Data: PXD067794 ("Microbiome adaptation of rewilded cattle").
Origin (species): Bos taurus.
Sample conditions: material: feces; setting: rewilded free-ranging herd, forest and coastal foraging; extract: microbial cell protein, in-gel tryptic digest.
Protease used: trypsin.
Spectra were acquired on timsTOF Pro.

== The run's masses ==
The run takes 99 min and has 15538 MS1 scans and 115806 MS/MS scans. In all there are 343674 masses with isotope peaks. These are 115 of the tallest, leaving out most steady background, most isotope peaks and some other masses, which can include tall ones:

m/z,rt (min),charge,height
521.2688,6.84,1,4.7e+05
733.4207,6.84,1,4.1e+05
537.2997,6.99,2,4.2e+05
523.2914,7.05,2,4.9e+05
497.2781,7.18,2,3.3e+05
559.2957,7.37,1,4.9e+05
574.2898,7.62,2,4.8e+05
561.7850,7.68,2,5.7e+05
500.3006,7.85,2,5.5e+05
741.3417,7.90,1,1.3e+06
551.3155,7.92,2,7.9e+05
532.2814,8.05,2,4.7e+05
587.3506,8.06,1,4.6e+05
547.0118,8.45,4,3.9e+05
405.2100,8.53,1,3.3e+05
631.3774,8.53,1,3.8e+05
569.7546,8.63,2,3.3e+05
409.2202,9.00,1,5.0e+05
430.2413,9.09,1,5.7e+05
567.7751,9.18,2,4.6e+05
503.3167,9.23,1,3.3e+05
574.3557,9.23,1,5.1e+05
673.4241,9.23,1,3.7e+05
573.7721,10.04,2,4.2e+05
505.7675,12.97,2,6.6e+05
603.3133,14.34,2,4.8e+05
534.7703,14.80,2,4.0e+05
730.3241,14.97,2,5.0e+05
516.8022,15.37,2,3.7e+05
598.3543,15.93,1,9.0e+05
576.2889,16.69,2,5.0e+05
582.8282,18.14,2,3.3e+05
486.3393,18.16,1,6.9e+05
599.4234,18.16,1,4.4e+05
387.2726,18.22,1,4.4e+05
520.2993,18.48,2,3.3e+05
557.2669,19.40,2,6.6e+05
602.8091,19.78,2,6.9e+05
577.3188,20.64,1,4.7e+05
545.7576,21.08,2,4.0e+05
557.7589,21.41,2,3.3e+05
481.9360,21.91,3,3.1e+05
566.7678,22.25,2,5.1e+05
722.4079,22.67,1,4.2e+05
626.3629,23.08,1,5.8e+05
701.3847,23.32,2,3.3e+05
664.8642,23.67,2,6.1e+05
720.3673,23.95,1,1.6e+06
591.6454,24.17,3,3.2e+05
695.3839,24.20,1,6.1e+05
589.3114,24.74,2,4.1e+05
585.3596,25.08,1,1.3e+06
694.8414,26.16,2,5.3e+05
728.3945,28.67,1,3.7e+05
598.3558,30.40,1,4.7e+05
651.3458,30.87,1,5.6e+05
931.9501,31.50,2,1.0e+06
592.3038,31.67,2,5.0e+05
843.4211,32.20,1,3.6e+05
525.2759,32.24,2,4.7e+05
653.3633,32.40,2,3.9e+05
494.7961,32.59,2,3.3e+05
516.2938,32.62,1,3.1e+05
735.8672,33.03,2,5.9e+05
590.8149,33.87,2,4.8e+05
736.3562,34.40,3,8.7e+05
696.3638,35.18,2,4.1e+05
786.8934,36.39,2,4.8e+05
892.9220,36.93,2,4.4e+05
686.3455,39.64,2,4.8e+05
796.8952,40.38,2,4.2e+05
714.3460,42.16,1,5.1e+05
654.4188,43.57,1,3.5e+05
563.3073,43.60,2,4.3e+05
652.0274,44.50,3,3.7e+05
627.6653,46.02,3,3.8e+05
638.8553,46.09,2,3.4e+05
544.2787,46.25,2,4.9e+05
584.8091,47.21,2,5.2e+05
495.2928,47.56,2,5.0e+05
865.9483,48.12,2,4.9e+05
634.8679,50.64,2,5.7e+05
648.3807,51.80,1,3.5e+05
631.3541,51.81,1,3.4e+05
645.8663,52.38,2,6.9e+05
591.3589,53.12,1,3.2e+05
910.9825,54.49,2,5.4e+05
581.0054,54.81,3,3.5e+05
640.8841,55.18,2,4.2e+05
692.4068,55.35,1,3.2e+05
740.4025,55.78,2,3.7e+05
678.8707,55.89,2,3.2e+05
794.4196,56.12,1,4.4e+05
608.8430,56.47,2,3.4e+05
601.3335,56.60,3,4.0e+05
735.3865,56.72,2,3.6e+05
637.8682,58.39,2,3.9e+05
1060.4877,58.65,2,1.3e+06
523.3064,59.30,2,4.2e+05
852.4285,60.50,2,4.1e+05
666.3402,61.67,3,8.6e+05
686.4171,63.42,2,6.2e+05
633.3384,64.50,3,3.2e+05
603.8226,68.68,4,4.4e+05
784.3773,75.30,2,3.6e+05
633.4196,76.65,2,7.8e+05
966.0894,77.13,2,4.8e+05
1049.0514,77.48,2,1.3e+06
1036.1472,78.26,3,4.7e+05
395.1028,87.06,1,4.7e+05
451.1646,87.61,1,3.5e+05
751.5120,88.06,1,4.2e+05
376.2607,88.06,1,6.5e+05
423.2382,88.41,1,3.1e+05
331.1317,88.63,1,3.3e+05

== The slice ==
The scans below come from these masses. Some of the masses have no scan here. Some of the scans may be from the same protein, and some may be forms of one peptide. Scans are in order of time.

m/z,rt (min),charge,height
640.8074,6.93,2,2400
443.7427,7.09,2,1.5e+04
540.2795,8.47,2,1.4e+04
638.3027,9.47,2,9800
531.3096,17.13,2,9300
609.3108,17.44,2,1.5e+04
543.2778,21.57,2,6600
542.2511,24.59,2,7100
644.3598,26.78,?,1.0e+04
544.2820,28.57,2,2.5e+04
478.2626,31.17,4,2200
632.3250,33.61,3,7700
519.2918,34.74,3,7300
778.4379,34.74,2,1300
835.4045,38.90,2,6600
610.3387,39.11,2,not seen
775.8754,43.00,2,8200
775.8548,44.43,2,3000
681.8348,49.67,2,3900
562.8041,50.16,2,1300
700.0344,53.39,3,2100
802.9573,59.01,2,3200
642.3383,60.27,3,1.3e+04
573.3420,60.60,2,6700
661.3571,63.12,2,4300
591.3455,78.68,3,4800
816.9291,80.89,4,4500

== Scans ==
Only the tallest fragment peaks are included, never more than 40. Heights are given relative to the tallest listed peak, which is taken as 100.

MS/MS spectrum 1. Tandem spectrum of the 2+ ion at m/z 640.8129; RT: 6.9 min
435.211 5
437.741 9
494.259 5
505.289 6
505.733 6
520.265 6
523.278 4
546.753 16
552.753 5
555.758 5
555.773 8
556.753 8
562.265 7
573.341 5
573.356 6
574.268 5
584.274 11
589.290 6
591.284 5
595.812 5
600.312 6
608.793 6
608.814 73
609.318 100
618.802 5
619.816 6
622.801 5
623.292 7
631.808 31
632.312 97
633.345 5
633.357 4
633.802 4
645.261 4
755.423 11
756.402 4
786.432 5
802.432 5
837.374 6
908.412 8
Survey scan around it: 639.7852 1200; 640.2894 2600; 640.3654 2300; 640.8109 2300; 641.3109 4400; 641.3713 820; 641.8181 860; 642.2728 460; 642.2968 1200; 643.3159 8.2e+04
Suggested sequence: no reliable match

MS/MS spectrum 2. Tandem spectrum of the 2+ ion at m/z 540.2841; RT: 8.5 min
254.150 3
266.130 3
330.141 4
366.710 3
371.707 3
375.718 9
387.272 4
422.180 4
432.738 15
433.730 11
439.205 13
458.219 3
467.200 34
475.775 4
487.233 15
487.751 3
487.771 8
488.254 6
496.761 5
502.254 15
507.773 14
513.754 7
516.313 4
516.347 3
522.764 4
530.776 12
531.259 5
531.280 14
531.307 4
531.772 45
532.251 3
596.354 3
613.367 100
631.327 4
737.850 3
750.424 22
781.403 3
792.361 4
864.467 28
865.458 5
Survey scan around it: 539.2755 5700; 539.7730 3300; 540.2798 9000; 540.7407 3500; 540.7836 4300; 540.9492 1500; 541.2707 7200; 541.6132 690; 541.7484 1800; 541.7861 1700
Suggested sequence: SQNHPEVLR
Conf.: 99%
Source protein: Membrane spanning 4-domains A3 (MS4A3, A0AAA9SND7)
Peaks accounted for:
b3 330.141
y6-H2O++ 366.710
y6++ 375.718
y3 387.272
y7++ 432.738
a4 439.205
b4 467.200
y8-NH3++ 488.254
y8++ 496.761
y4 516.313
prec-H2O++ 531.280
prec-NH3++ 531.772
y5 613.367
y6 750.424
b7 792.361
y7 864.467

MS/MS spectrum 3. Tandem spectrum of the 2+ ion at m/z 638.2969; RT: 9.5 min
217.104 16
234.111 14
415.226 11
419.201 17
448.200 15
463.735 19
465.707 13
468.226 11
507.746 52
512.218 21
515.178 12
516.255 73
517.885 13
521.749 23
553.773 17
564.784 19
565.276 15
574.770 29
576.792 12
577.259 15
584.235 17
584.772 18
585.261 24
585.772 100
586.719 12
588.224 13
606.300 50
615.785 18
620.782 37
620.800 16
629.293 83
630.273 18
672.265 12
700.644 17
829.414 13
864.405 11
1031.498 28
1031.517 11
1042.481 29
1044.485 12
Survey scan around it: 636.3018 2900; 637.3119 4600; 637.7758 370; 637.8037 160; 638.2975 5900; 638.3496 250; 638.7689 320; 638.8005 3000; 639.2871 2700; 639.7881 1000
Suggested sequence: not identified

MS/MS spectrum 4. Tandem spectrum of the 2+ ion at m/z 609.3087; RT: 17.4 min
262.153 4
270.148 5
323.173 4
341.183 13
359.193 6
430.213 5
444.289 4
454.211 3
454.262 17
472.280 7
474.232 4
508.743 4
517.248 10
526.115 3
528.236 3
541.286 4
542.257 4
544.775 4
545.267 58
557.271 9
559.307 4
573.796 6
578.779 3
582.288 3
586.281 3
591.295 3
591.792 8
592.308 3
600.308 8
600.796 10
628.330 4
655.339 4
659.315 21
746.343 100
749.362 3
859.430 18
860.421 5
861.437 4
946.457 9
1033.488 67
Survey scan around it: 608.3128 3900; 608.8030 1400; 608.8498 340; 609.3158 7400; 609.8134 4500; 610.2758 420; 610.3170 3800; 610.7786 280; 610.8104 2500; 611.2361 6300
Suggested sequence: AISSLSNPGESR
Conf.: 99%
Source protein: Membrane spanning 4-domains A3 (MS4A3, A0AAA9SND7)
Peaks accounted for:
y2 262.153
b4-H2O 341.183
b4 359.193
y8++ 430.213
b5-H2O 454.262
b5 472.280
y10-NH3++ 508.743
y10++ 517.248
y5-NH3 528.236
y5 545.267
b6 559.307
y11++ 573.796
prec-H2O++ 600.308
prec-NH3++ 600.796
b7-H2O 655.339
y6 659.315
y7 746.343
y8 859.430
y9 946.457
y10 1033.488

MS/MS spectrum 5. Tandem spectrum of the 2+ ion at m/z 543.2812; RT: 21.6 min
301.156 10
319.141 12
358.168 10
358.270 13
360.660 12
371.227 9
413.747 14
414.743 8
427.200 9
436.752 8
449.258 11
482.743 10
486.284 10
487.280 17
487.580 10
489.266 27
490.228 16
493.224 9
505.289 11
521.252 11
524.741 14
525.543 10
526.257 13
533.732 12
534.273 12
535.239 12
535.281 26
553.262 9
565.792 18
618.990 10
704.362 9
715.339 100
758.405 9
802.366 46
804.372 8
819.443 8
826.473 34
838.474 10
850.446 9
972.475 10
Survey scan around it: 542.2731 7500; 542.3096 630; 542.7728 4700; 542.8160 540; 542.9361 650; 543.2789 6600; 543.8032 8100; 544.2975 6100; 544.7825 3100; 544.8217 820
Suggested sequence: LGLSPQEDAR
Conf.: 90%
Source protein: Myosin XVB (A0A3Q1M5U4)
Peaks accounted for:
y6++ 358.168
b4 371.227
y4 490.228
prec-H2O++ 534.273
y6 715.339
y7 802.366
y9 972.475

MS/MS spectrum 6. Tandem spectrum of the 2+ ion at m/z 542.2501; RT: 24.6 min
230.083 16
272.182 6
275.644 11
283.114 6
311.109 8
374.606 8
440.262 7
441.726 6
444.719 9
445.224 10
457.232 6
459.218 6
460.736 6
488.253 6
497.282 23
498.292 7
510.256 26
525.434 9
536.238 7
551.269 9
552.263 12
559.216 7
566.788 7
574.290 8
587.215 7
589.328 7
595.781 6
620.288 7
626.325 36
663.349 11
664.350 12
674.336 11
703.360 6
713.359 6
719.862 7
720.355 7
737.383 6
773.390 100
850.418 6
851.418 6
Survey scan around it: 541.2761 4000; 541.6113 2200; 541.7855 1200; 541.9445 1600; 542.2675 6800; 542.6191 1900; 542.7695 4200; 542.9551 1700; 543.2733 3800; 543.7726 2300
Suggested sequence: YM(+15.99)FEGPAPR
Conf.: 99%
Source protein: Ectonucleotide pyrophosphatase/phosphodiesterase family member 3 (ENPP3, P15396)
Peaks accounted for:
a2 283.114
b2 311.109
y4 440.262
y5 497.282
b4 587.215
y6 626.325
y7 773.390

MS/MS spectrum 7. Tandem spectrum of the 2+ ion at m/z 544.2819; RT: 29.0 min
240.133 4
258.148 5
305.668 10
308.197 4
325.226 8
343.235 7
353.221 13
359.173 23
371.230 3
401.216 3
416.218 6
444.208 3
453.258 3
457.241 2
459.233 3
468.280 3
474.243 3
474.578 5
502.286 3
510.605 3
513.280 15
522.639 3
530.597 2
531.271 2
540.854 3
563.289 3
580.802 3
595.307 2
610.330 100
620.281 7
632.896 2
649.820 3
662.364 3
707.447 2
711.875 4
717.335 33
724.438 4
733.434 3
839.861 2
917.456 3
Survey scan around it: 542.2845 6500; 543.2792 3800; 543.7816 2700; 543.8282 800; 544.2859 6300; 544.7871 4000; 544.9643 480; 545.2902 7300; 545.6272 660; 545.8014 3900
Suggested sequence: not identified

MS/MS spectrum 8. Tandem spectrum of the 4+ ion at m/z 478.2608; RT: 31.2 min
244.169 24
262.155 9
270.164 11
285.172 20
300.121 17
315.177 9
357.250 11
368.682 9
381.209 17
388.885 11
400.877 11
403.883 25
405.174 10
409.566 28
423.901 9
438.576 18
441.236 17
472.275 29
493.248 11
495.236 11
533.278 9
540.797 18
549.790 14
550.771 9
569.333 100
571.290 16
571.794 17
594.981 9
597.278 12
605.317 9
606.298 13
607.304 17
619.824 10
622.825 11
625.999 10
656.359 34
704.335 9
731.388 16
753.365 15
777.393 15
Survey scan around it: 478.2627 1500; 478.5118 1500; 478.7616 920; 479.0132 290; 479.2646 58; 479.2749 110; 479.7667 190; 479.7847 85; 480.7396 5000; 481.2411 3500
Suggested sequence: KPDQHFKPYLSPDLPK
Conf.: 99%
Source protein: Ectonucleotide pyrophosphatase/phosphodiesterase family member 3 (ENPP3, P15396)
Peaks accounted for:
y2 244.169
y5++ 285.172
SPD internal 300.121
y3 357.250
b7++ 441.236
y4 472.275
y5 569.333
b9++ 571.290
b9++ isotope 571.794
b5 606.298
y6 656.359
b6 753.365
b13++ 777.393

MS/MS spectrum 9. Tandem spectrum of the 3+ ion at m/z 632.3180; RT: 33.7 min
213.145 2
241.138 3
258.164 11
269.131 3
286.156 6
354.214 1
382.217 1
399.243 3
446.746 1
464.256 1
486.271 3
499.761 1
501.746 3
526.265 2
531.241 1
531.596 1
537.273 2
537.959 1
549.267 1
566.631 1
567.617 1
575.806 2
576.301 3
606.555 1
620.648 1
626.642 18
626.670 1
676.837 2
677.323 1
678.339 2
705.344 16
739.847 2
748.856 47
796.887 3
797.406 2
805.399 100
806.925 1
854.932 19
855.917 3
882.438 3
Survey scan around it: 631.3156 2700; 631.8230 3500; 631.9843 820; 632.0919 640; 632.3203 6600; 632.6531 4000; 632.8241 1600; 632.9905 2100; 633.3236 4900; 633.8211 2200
Suggested sequence: WVLSGSNGVTRPEYSSR
Conf.: 90%
Source protein: Thy-1 membrane glycoprotein (THY1, F6QMY2)
Peaks accounted for:
a2 258.164
b2 286.156
b3 399.243
b4 486.271
y15+++ 537.273
y10++ 576.301
prec-NH3+++ 626.642
y12++ 676.837
y13++ 705.344
y14-H2O++ 739.847
y14++ 748.856
y15-NH3++ 796.887
y15++ 805.399
y16++ 854.932
b9-H2O 882.438

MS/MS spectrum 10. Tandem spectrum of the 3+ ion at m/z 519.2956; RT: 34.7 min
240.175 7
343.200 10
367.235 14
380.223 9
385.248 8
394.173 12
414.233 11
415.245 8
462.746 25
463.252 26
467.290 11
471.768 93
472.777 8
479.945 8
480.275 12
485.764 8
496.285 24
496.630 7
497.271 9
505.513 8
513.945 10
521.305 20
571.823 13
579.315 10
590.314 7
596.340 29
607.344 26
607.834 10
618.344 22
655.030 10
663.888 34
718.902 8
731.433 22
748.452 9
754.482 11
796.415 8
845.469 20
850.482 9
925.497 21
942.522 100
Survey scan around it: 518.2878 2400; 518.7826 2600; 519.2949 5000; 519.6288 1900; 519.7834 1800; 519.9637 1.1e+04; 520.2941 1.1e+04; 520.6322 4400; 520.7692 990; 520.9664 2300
Suggested sequence: TQLATVPNIDEVKK
Conf.: 99%
Source protein: Mast cell expressed membrane protein 1 (MCEMP1, F1MK01)
Peaks accounted for:
b3 343.200
LATV internal 385.248
b4 414.233
y8-NH3++ 463.252
y8++ 471.768
b5-H2O 497.271
y9++ 521.305
y10++ 571.823
b6-H2O 596.340
y11++ 607.344
y5 618.344
y12++ 663.888
y13-H2O++ 718.902
y6 731.433
y7 845.469
y8-NH3 925.497
y8 942.522

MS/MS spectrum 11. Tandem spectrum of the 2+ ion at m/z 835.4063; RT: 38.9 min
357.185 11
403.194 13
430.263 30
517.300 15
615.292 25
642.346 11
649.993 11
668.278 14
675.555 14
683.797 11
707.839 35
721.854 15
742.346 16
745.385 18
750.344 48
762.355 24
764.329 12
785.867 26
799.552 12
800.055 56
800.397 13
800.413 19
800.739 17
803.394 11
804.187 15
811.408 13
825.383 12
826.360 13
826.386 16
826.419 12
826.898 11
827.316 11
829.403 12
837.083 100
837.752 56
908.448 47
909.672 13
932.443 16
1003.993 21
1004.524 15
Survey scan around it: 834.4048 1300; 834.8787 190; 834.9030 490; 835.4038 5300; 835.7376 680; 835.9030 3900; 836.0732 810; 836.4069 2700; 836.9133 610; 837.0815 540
Suggested sequence: no peptide assigned

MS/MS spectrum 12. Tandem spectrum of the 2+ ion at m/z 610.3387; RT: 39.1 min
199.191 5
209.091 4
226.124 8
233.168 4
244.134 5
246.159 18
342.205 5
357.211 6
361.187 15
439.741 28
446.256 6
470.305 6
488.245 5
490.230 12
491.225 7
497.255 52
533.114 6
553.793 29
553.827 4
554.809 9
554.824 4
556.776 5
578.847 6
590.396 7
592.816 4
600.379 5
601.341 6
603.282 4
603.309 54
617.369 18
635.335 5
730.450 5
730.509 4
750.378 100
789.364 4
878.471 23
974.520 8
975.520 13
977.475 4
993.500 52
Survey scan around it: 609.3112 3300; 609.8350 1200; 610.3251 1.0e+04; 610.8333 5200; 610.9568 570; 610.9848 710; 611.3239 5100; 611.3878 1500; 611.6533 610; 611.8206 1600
Suggested sequence: LLDKFIEDAR
Conf.: 99%
Source protein: Serpin A3-3 (SERPINA3-3, Q3ZEJ6) (or a close relative)
Peaks accounted for:
y2 246.159
b3 342.205
b6-NH3++ 357.211
y3 361.187
y7++ 439.741
b4 470.305
y8-H2O++ 488.245
y4 490.230
y8++ 497.255
y9++ 553.793
prec-H2O++ 601.341
y5 603.309
b5 617.369
b6 730.450
y6 750.378
y7 878.471
b8 974.520
y8 993.500

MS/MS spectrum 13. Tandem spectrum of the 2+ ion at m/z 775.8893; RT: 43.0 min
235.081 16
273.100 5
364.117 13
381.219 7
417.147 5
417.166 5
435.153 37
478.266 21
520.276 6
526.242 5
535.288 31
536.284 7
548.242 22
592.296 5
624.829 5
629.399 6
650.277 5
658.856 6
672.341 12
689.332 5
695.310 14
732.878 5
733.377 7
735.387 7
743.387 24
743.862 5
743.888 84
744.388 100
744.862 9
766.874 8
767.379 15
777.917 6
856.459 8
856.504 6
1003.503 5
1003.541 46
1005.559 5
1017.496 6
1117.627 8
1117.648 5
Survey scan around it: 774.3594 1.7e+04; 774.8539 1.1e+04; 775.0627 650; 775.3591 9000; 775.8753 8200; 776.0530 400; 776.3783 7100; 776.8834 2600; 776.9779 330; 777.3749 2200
Suggested sequence: SM(+15.99)EAIFLAHGPSFK
Conf.: 99%
Source protein: Ectonucleotide pyrophosphatase/phosphodiesterase family member 3 (ENPP3, P15396)
Peaks accounted for:
b3 364.117
y3 381.219
b4-H2O 417.147
b4 435.153
y4 478.266
y5 535.288
b5 548.242
y12++ 658.856
y6 672.341
b6 695.310
y7 743.387
prec-CH4SO++ 743.888
prec-CH4SO++ isotope 744.388
prec-H2O++ 766.874
prec-NH3++ 767.379
y8 856.459
y9 1003.541

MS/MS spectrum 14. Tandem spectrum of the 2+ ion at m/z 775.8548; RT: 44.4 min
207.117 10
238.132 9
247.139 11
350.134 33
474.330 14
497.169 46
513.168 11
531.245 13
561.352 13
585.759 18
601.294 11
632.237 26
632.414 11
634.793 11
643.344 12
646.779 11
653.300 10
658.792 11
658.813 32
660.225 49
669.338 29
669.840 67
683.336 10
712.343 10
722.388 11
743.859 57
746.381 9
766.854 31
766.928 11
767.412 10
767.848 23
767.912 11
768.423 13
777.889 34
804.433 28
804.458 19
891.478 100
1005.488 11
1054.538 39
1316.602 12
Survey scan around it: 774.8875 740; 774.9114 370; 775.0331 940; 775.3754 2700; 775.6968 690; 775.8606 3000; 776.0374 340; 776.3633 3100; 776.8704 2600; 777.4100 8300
Suggested sequence: SFDM(+15.99)YSGDASLLTK
Conf.: 99%
Source protein: FAM3 metabolism regulating signaling molecule D (FAM3D, A0AAA9T3Q8)
Peaks accounted for:
b3 350.134
y4 474.330
b4 497.169
DM(+15.99)YS internal 513.168
y5 561.352
y11++ 601.294
a5 632.237
y12++ 658.813
b5 660.225
prec-CH4SO++ 743.859
prec-H2O++ 766.854
y8 804.458
y9 891.478
y10 1054.538
y12 1316.602

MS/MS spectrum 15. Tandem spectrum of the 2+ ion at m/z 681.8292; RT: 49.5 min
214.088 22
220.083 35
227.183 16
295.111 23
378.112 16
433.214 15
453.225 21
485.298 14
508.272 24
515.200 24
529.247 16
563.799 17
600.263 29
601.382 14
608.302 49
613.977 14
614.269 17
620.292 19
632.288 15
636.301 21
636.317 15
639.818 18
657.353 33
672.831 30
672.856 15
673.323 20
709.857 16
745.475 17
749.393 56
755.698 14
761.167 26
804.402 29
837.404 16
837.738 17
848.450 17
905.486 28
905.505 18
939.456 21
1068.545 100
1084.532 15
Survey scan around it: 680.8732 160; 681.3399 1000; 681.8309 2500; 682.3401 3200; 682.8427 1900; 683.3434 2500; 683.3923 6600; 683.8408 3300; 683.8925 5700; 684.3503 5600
Suggested sequence: none found

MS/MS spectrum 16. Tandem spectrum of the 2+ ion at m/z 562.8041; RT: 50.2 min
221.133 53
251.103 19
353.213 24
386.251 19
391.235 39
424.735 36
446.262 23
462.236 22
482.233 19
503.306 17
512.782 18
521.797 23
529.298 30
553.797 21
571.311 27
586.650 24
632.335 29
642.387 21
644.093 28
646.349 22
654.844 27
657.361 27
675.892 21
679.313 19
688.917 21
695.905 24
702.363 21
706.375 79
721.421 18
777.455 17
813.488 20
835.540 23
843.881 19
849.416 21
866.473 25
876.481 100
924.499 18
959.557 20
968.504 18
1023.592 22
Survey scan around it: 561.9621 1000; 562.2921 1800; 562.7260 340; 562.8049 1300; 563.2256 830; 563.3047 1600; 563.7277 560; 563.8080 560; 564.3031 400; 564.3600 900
Suggested sequence: TFGLLM(+15.99)EGLK
Conf.: 90%
Source protein: Ectonucleotide pyrophosphatase/phosphodiesterase family member 3 (ENPP3, P15396)
Peaks accounted for:
a2 221.133
y4 446.262
y5-CH4SO 529.298
prec-H2O++ 553.797
y6-CH4SO 642.387
y6 706.375
y8 876.481
y9-CH4SO 959.557

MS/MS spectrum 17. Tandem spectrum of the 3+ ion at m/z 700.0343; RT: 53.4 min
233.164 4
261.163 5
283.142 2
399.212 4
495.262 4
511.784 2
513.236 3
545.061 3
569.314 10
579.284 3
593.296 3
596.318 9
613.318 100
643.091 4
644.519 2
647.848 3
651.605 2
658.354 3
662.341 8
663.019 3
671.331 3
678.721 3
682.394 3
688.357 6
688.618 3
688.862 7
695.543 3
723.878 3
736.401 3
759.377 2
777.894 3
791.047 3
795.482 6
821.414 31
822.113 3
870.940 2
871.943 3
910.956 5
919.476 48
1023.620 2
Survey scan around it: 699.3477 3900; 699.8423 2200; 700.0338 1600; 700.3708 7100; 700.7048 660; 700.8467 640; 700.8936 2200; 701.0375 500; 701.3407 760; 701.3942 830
Suggested sequence: IFPVSGESGSDVQLLAVSHR
Conf.: 90%
Source protein: Myosin XVB (A0A3Q1M5U4)
Peaks accounted for:
a2 233.164
b2 261.163
y3 399.212
y5 569.314
y18+++ 613.318
y19+++ 662.341
y6 682.394
y15++ 777.894
y7 795.482
y16++ 821.414
y17++ 870.940
y18-NH3++ 910.956
y18++ 919.476

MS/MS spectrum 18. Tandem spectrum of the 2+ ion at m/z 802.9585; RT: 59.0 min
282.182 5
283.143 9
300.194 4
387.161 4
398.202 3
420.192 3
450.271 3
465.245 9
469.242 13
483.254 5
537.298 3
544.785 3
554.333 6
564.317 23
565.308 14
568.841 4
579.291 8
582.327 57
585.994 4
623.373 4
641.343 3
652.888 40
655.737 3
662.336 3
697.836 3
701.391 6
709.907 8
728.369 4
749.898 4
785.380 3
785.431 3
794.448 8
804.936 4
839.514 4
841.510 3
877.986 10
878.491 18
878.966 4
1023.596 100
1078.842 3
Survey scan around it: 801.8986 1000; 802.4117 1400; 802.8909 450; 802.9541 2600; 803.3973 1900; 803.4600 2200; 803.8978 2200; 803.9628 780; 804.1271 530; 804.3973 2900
Suggested sequence: VSNPALPSPGLLGLNR
Conf.: 90%
Source protein: Myosin XVB (A0A3Q1M5U4)
Peaks accounted for:
PAL internal 282.182
b3-H2O 283.143
b4 398.202
b5 469.242
a6 554.333
b6-H2O 564.317
b6-NH3 565.308
y11++ 568.841
b6 582.327
y13++ 652.888
y14-NH3++ 701.391
y14++ 709.907
prec-NH3++ 794.448
y8 839.514
y10 1023.596

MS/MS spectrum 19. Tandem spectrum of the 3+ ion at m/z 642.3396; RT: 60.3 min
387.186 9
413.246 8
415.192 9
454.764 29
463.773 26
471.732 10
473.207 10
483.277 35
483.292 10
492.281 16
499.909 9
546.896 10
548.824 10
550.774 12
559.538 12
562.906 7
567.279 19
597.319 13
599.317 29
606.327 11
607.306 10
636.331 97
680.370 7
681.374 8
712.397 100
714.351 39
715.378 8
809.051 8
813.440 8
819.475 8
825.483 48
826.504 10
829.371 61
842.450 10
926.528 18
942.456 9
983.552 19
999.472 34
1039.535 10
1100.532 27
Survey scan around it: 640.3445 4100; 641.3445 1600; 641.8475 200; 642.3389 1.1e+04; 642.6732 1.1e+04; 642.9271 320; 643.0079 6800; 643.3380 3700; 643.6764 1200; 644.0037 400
Suggested sequence: VRDVELLTGLDFYQEK
Conf.: 99%
Source protein: Ectonucleotide pyrophosphatase/phosphodiesterase family member 3 (ENPP3, P15396)
Peaks accounted for:
y3-NH3 387.186
b7++ 413.246
y6++ 415.192
b8-H2O++ 454.764
b8++ 463.773
y7++ 471.732
b9-H2O++ 483.277
b9++ 492.281
b10++ 548.824
y9++ 550.774
y4 567.279
b11-H2O++ 597.319
b5 599.317
b11++ 606.327
y10++ 607.306
prec-H2O+++ 636.331
b6 712.397
y5 714.351
b7 825.483
y6 829.371
b8 926.528
y7 942.456
b9 983.552
y8 999.472
y9 1100.532

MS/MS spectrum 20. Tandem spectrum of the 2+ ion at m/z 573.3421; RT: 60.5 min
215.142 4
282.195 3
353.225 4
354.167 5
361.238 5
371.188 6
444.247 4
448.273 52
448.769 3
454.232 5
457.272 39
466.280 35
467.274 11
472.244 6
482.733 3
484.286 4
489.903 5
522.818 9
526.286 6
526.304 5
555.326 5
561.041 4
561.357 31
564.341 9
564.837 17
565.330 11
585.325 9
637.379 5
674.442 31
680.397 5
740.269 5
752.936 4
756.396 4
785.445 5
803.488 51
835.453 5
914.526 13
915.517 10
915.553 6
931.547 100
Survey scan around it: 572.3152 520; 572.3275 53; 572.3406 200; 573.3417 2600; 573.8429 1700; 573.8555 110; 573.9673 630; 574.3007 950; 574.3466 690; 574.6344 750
Suggested sequence: TLQEILSTLK
Conf.: 99%
Source protein: Mast cell expressed membrane protein 1 (MCEMP1, F1MK01)
Peaks accounted for:
b2 215.142
y3 361.238
a4 444.247
y4 448.273
b4-H2O 454.232
y8-H2O++ 457.272
y8++ 466.280
b4 472.244
y9++ 522.818
y5 561.357
prec-H2O++ 564.341
prec-NH3++ 564.837
b5 585.325
y6 674.442
b6-H2O 680.397
b7 785.445
y7 803.488
y8-NH3 914.526
y8 931.547

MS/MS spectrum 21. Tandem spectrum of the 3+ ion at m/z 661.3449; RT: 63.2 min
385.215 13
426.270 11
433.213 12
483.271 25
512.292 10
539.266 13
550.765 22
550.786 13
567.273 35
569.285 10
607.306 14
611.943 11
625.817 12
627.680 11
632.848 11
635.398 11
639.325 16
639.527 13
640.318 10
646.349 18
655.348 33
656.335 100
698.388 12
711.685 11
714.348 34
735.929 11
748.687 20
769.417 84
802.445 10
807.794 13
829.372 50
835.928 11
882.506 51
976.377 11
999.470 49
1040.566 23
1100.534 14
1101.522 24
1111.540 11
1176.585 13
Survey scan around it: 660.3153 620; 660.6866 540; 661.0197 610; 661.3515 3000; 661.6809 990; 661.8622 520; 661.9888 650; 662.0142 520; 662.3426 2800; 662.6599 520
Against scan 19, the neutral mass is about 57.02 Da heavier. Shared peaks include that scan's y4, y5, y6, y8, y9, y9++ and y10++. Moved by the same mass: scan 19's b5 to 656.335, b6 to 769.417, b7 to 882.506, b9 to 1040.566.
Suggested sequence: (+57.02)-VRDVELLTGLDFYQEK
Conf.: 60%
Source protein: Ectonucleotide pyrophosphatase/phosphodiesterase family member 3 (ENPP3, P15396), if the peptide is right
Peaks accounted for:
b6++ 385.215
b8-H2O++ 483.271
y9++ 550.765
y4 567.273
y10++ 607.306
prec-H2O+++ 655.348
b5 656.335
y5 714.348
b6 769.417
y6 829.372
b7 882.506
y8 999.470
b9 1040.566
y9 1100.534

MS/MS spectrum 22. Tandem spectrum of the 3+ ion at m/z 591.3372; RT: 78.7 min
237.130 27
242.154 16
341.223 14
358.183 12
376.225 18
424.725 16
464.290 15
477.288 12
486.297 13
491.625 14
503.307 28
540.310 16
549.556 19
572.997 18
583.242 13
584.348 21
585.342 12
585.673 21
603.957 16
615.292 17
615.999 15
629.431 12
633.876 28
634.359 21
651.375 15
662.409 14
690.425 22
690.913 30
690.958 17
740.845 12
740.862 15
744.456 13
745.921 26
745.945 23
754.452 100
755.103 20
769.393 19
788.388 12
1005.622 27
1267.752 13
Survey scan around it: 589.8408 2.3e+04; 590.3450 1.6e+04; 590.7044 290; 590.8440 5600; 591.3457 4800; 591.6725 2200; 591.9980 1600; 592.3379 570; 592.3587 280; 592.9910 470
Suggested sequence: TYQLVYFLDKILQK
Conf.: 90%
Source protein: Aminopeptidase B (RNPEP, G3X743)
Peaks accounted for:
LVY internal 376.225
y9++ 584.348
prec-H2O+++ 585.342
prec-NH3+++ 585.673
y5 629.431
y10++ 633.876
y11++ 690.425
y6 744.456
y12-NH3++ 745.945
y12++ 754.452

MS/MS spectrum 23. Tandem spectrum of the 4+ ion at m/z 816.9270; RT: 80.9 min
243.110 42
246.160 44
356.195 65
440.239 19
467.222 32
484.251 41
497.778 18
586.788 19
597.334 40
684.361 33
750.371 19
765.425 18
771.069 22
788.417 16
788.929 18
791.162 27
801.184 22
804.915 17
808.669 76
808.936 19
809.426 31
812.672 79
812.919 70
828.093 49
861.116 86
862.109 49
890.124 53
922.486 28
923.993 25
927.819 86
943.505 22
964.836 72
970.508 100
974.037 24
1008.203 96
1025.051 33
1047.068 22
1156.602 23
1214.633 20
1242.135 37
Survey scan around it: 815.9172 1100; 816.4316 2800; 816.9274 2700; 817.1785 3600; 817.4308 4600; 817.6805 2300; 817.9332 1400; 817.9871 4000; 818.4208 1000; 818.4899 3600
Suggested sequence: NQLQLSVGNAM(+15.99)FVQEELKLLDKFIEDAR
Conf.: 90%
Source protein: Serpin A3-3 (SERPINA3-3, Q3ZEJ6) (or a close relative)
Peaks accounted for:
b2 243.110
y2 246.160
b3 356.195
b4-NH3 467.222
b4 484.251
b5 597.334
b6 684.361
y6 750.371
b7-H2O 765.425
y19+++ 771.069
y27++++ 788.417
prec-NH3++++ 812.672
prec-NH3++++ isotope 812.919
y21+++ 828.093
y22+++ 861.116
y23+++ 890.124
y15++ 923.993
y24+++ 927.819
y25+++ 970.508
y26+++ 1008.203
y17++ 1047.068

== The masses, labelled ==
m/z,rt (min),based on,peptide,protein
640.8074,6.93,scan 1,unassigned,-
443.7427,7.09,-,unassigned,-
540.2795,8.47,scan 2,SQNHPEVLR,MS4A3
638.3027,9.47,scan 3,unassigned,-
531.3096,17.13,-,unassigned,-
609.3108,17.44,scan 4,AISSLSNPGESR,MS4A3
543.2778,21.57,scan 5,LGLSPQEDAR,Myosin XVB (A0A3Q1M5U4)
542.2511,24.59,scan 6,YM(+15.99)FEGPAPR,ENPP3
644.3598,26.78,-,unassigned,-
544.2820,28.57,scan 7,unassigned,-
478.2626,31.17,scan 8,KPDQHFKPYLSPDLPK,ENPP3
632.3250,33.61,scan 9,WVLSGSNGVTRPEYSSR,THY1
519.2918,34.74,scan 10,TQLATVPNIDEVKK,MCEMP1
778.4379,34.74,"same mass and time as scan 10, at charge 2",TQLATVPNIDEVKK,MCEMP1
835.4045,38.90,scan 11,unassigned,-
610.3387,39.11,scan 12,LLDKFIEDAR,SERPINA3-3 (or a close relative)
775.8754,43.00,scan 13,SM(+15.99)EAIFLAHGPSFK,ENPP3
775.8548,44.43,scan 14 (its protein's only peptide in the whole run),SFDM(+15.99)YSGDASLLTK,FAM3D (rests on one peptide)
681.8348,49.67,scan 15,unassigned,-
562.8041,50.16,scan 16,TFGLLM(+15.99)EGLK,ENPP3
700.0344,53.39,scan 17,IFPVSGESGSDVQLLAVSHR,Myosin XVB (A0A3Q1M5U4)
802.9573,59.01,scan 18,VSNPALPSPGLLGLNR,Myosin XVB (A0A3Q1M5U4)
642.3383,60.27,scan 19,VRDVELLTGLDFYQEK,ENPP3
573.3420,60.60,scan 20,TLQEILSTLK,MCEMP1
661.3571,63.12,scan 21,(+57.02)-VRDVELLTGLDFYQEK (uncertain),"ENPP3, if the peptide is right"
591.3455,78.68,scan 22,TYQLVYFLDKILQK,RNPEP
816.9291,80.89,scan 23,NQLQLSVGNAM(+15.99)FVQEELKLLDKFIEDAR,SERPINA3-3 (or a close relative)

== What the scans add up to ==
- Scans 2 and 4: 2 peptides of Membrane spanning 4-domains A3 (MS4A3, A0AAA9SND7). These scans cover residues 74-82 and 238-249 of its 260 residues.
- Scans 5, 17 and 18: 3 peptides of Myosin XVB (A0A3Q1M5U4). These scans cover residues 870-889, 1349-1358 and 1444-1459 of its 1524 residues.
- Scans 6, 8, 13, 16 and 19: 5 peptides of Ectonucleotide pyrophosphatase/phosphodiesterase family member 3 (ENPP3, P15396). These scans cover residues 348-357, 396-404, 430-445, 490-503 and 838-853 of its 874 residues. Scan 21 may belong here too.
- Scans 10 and 20: 2 peptides of Mast cell expressed membrane protein 1 (MCEMP1, F1MK01). These scans cover residues 174-197 of its 228 residues.
- Scans 12 and 23: 2 peptides of Serpin A3-3 (SERPINA3-3, Q3ZEJ6). These scans cover residues 125-152 of its 411 residues. Each could also come from a close relative.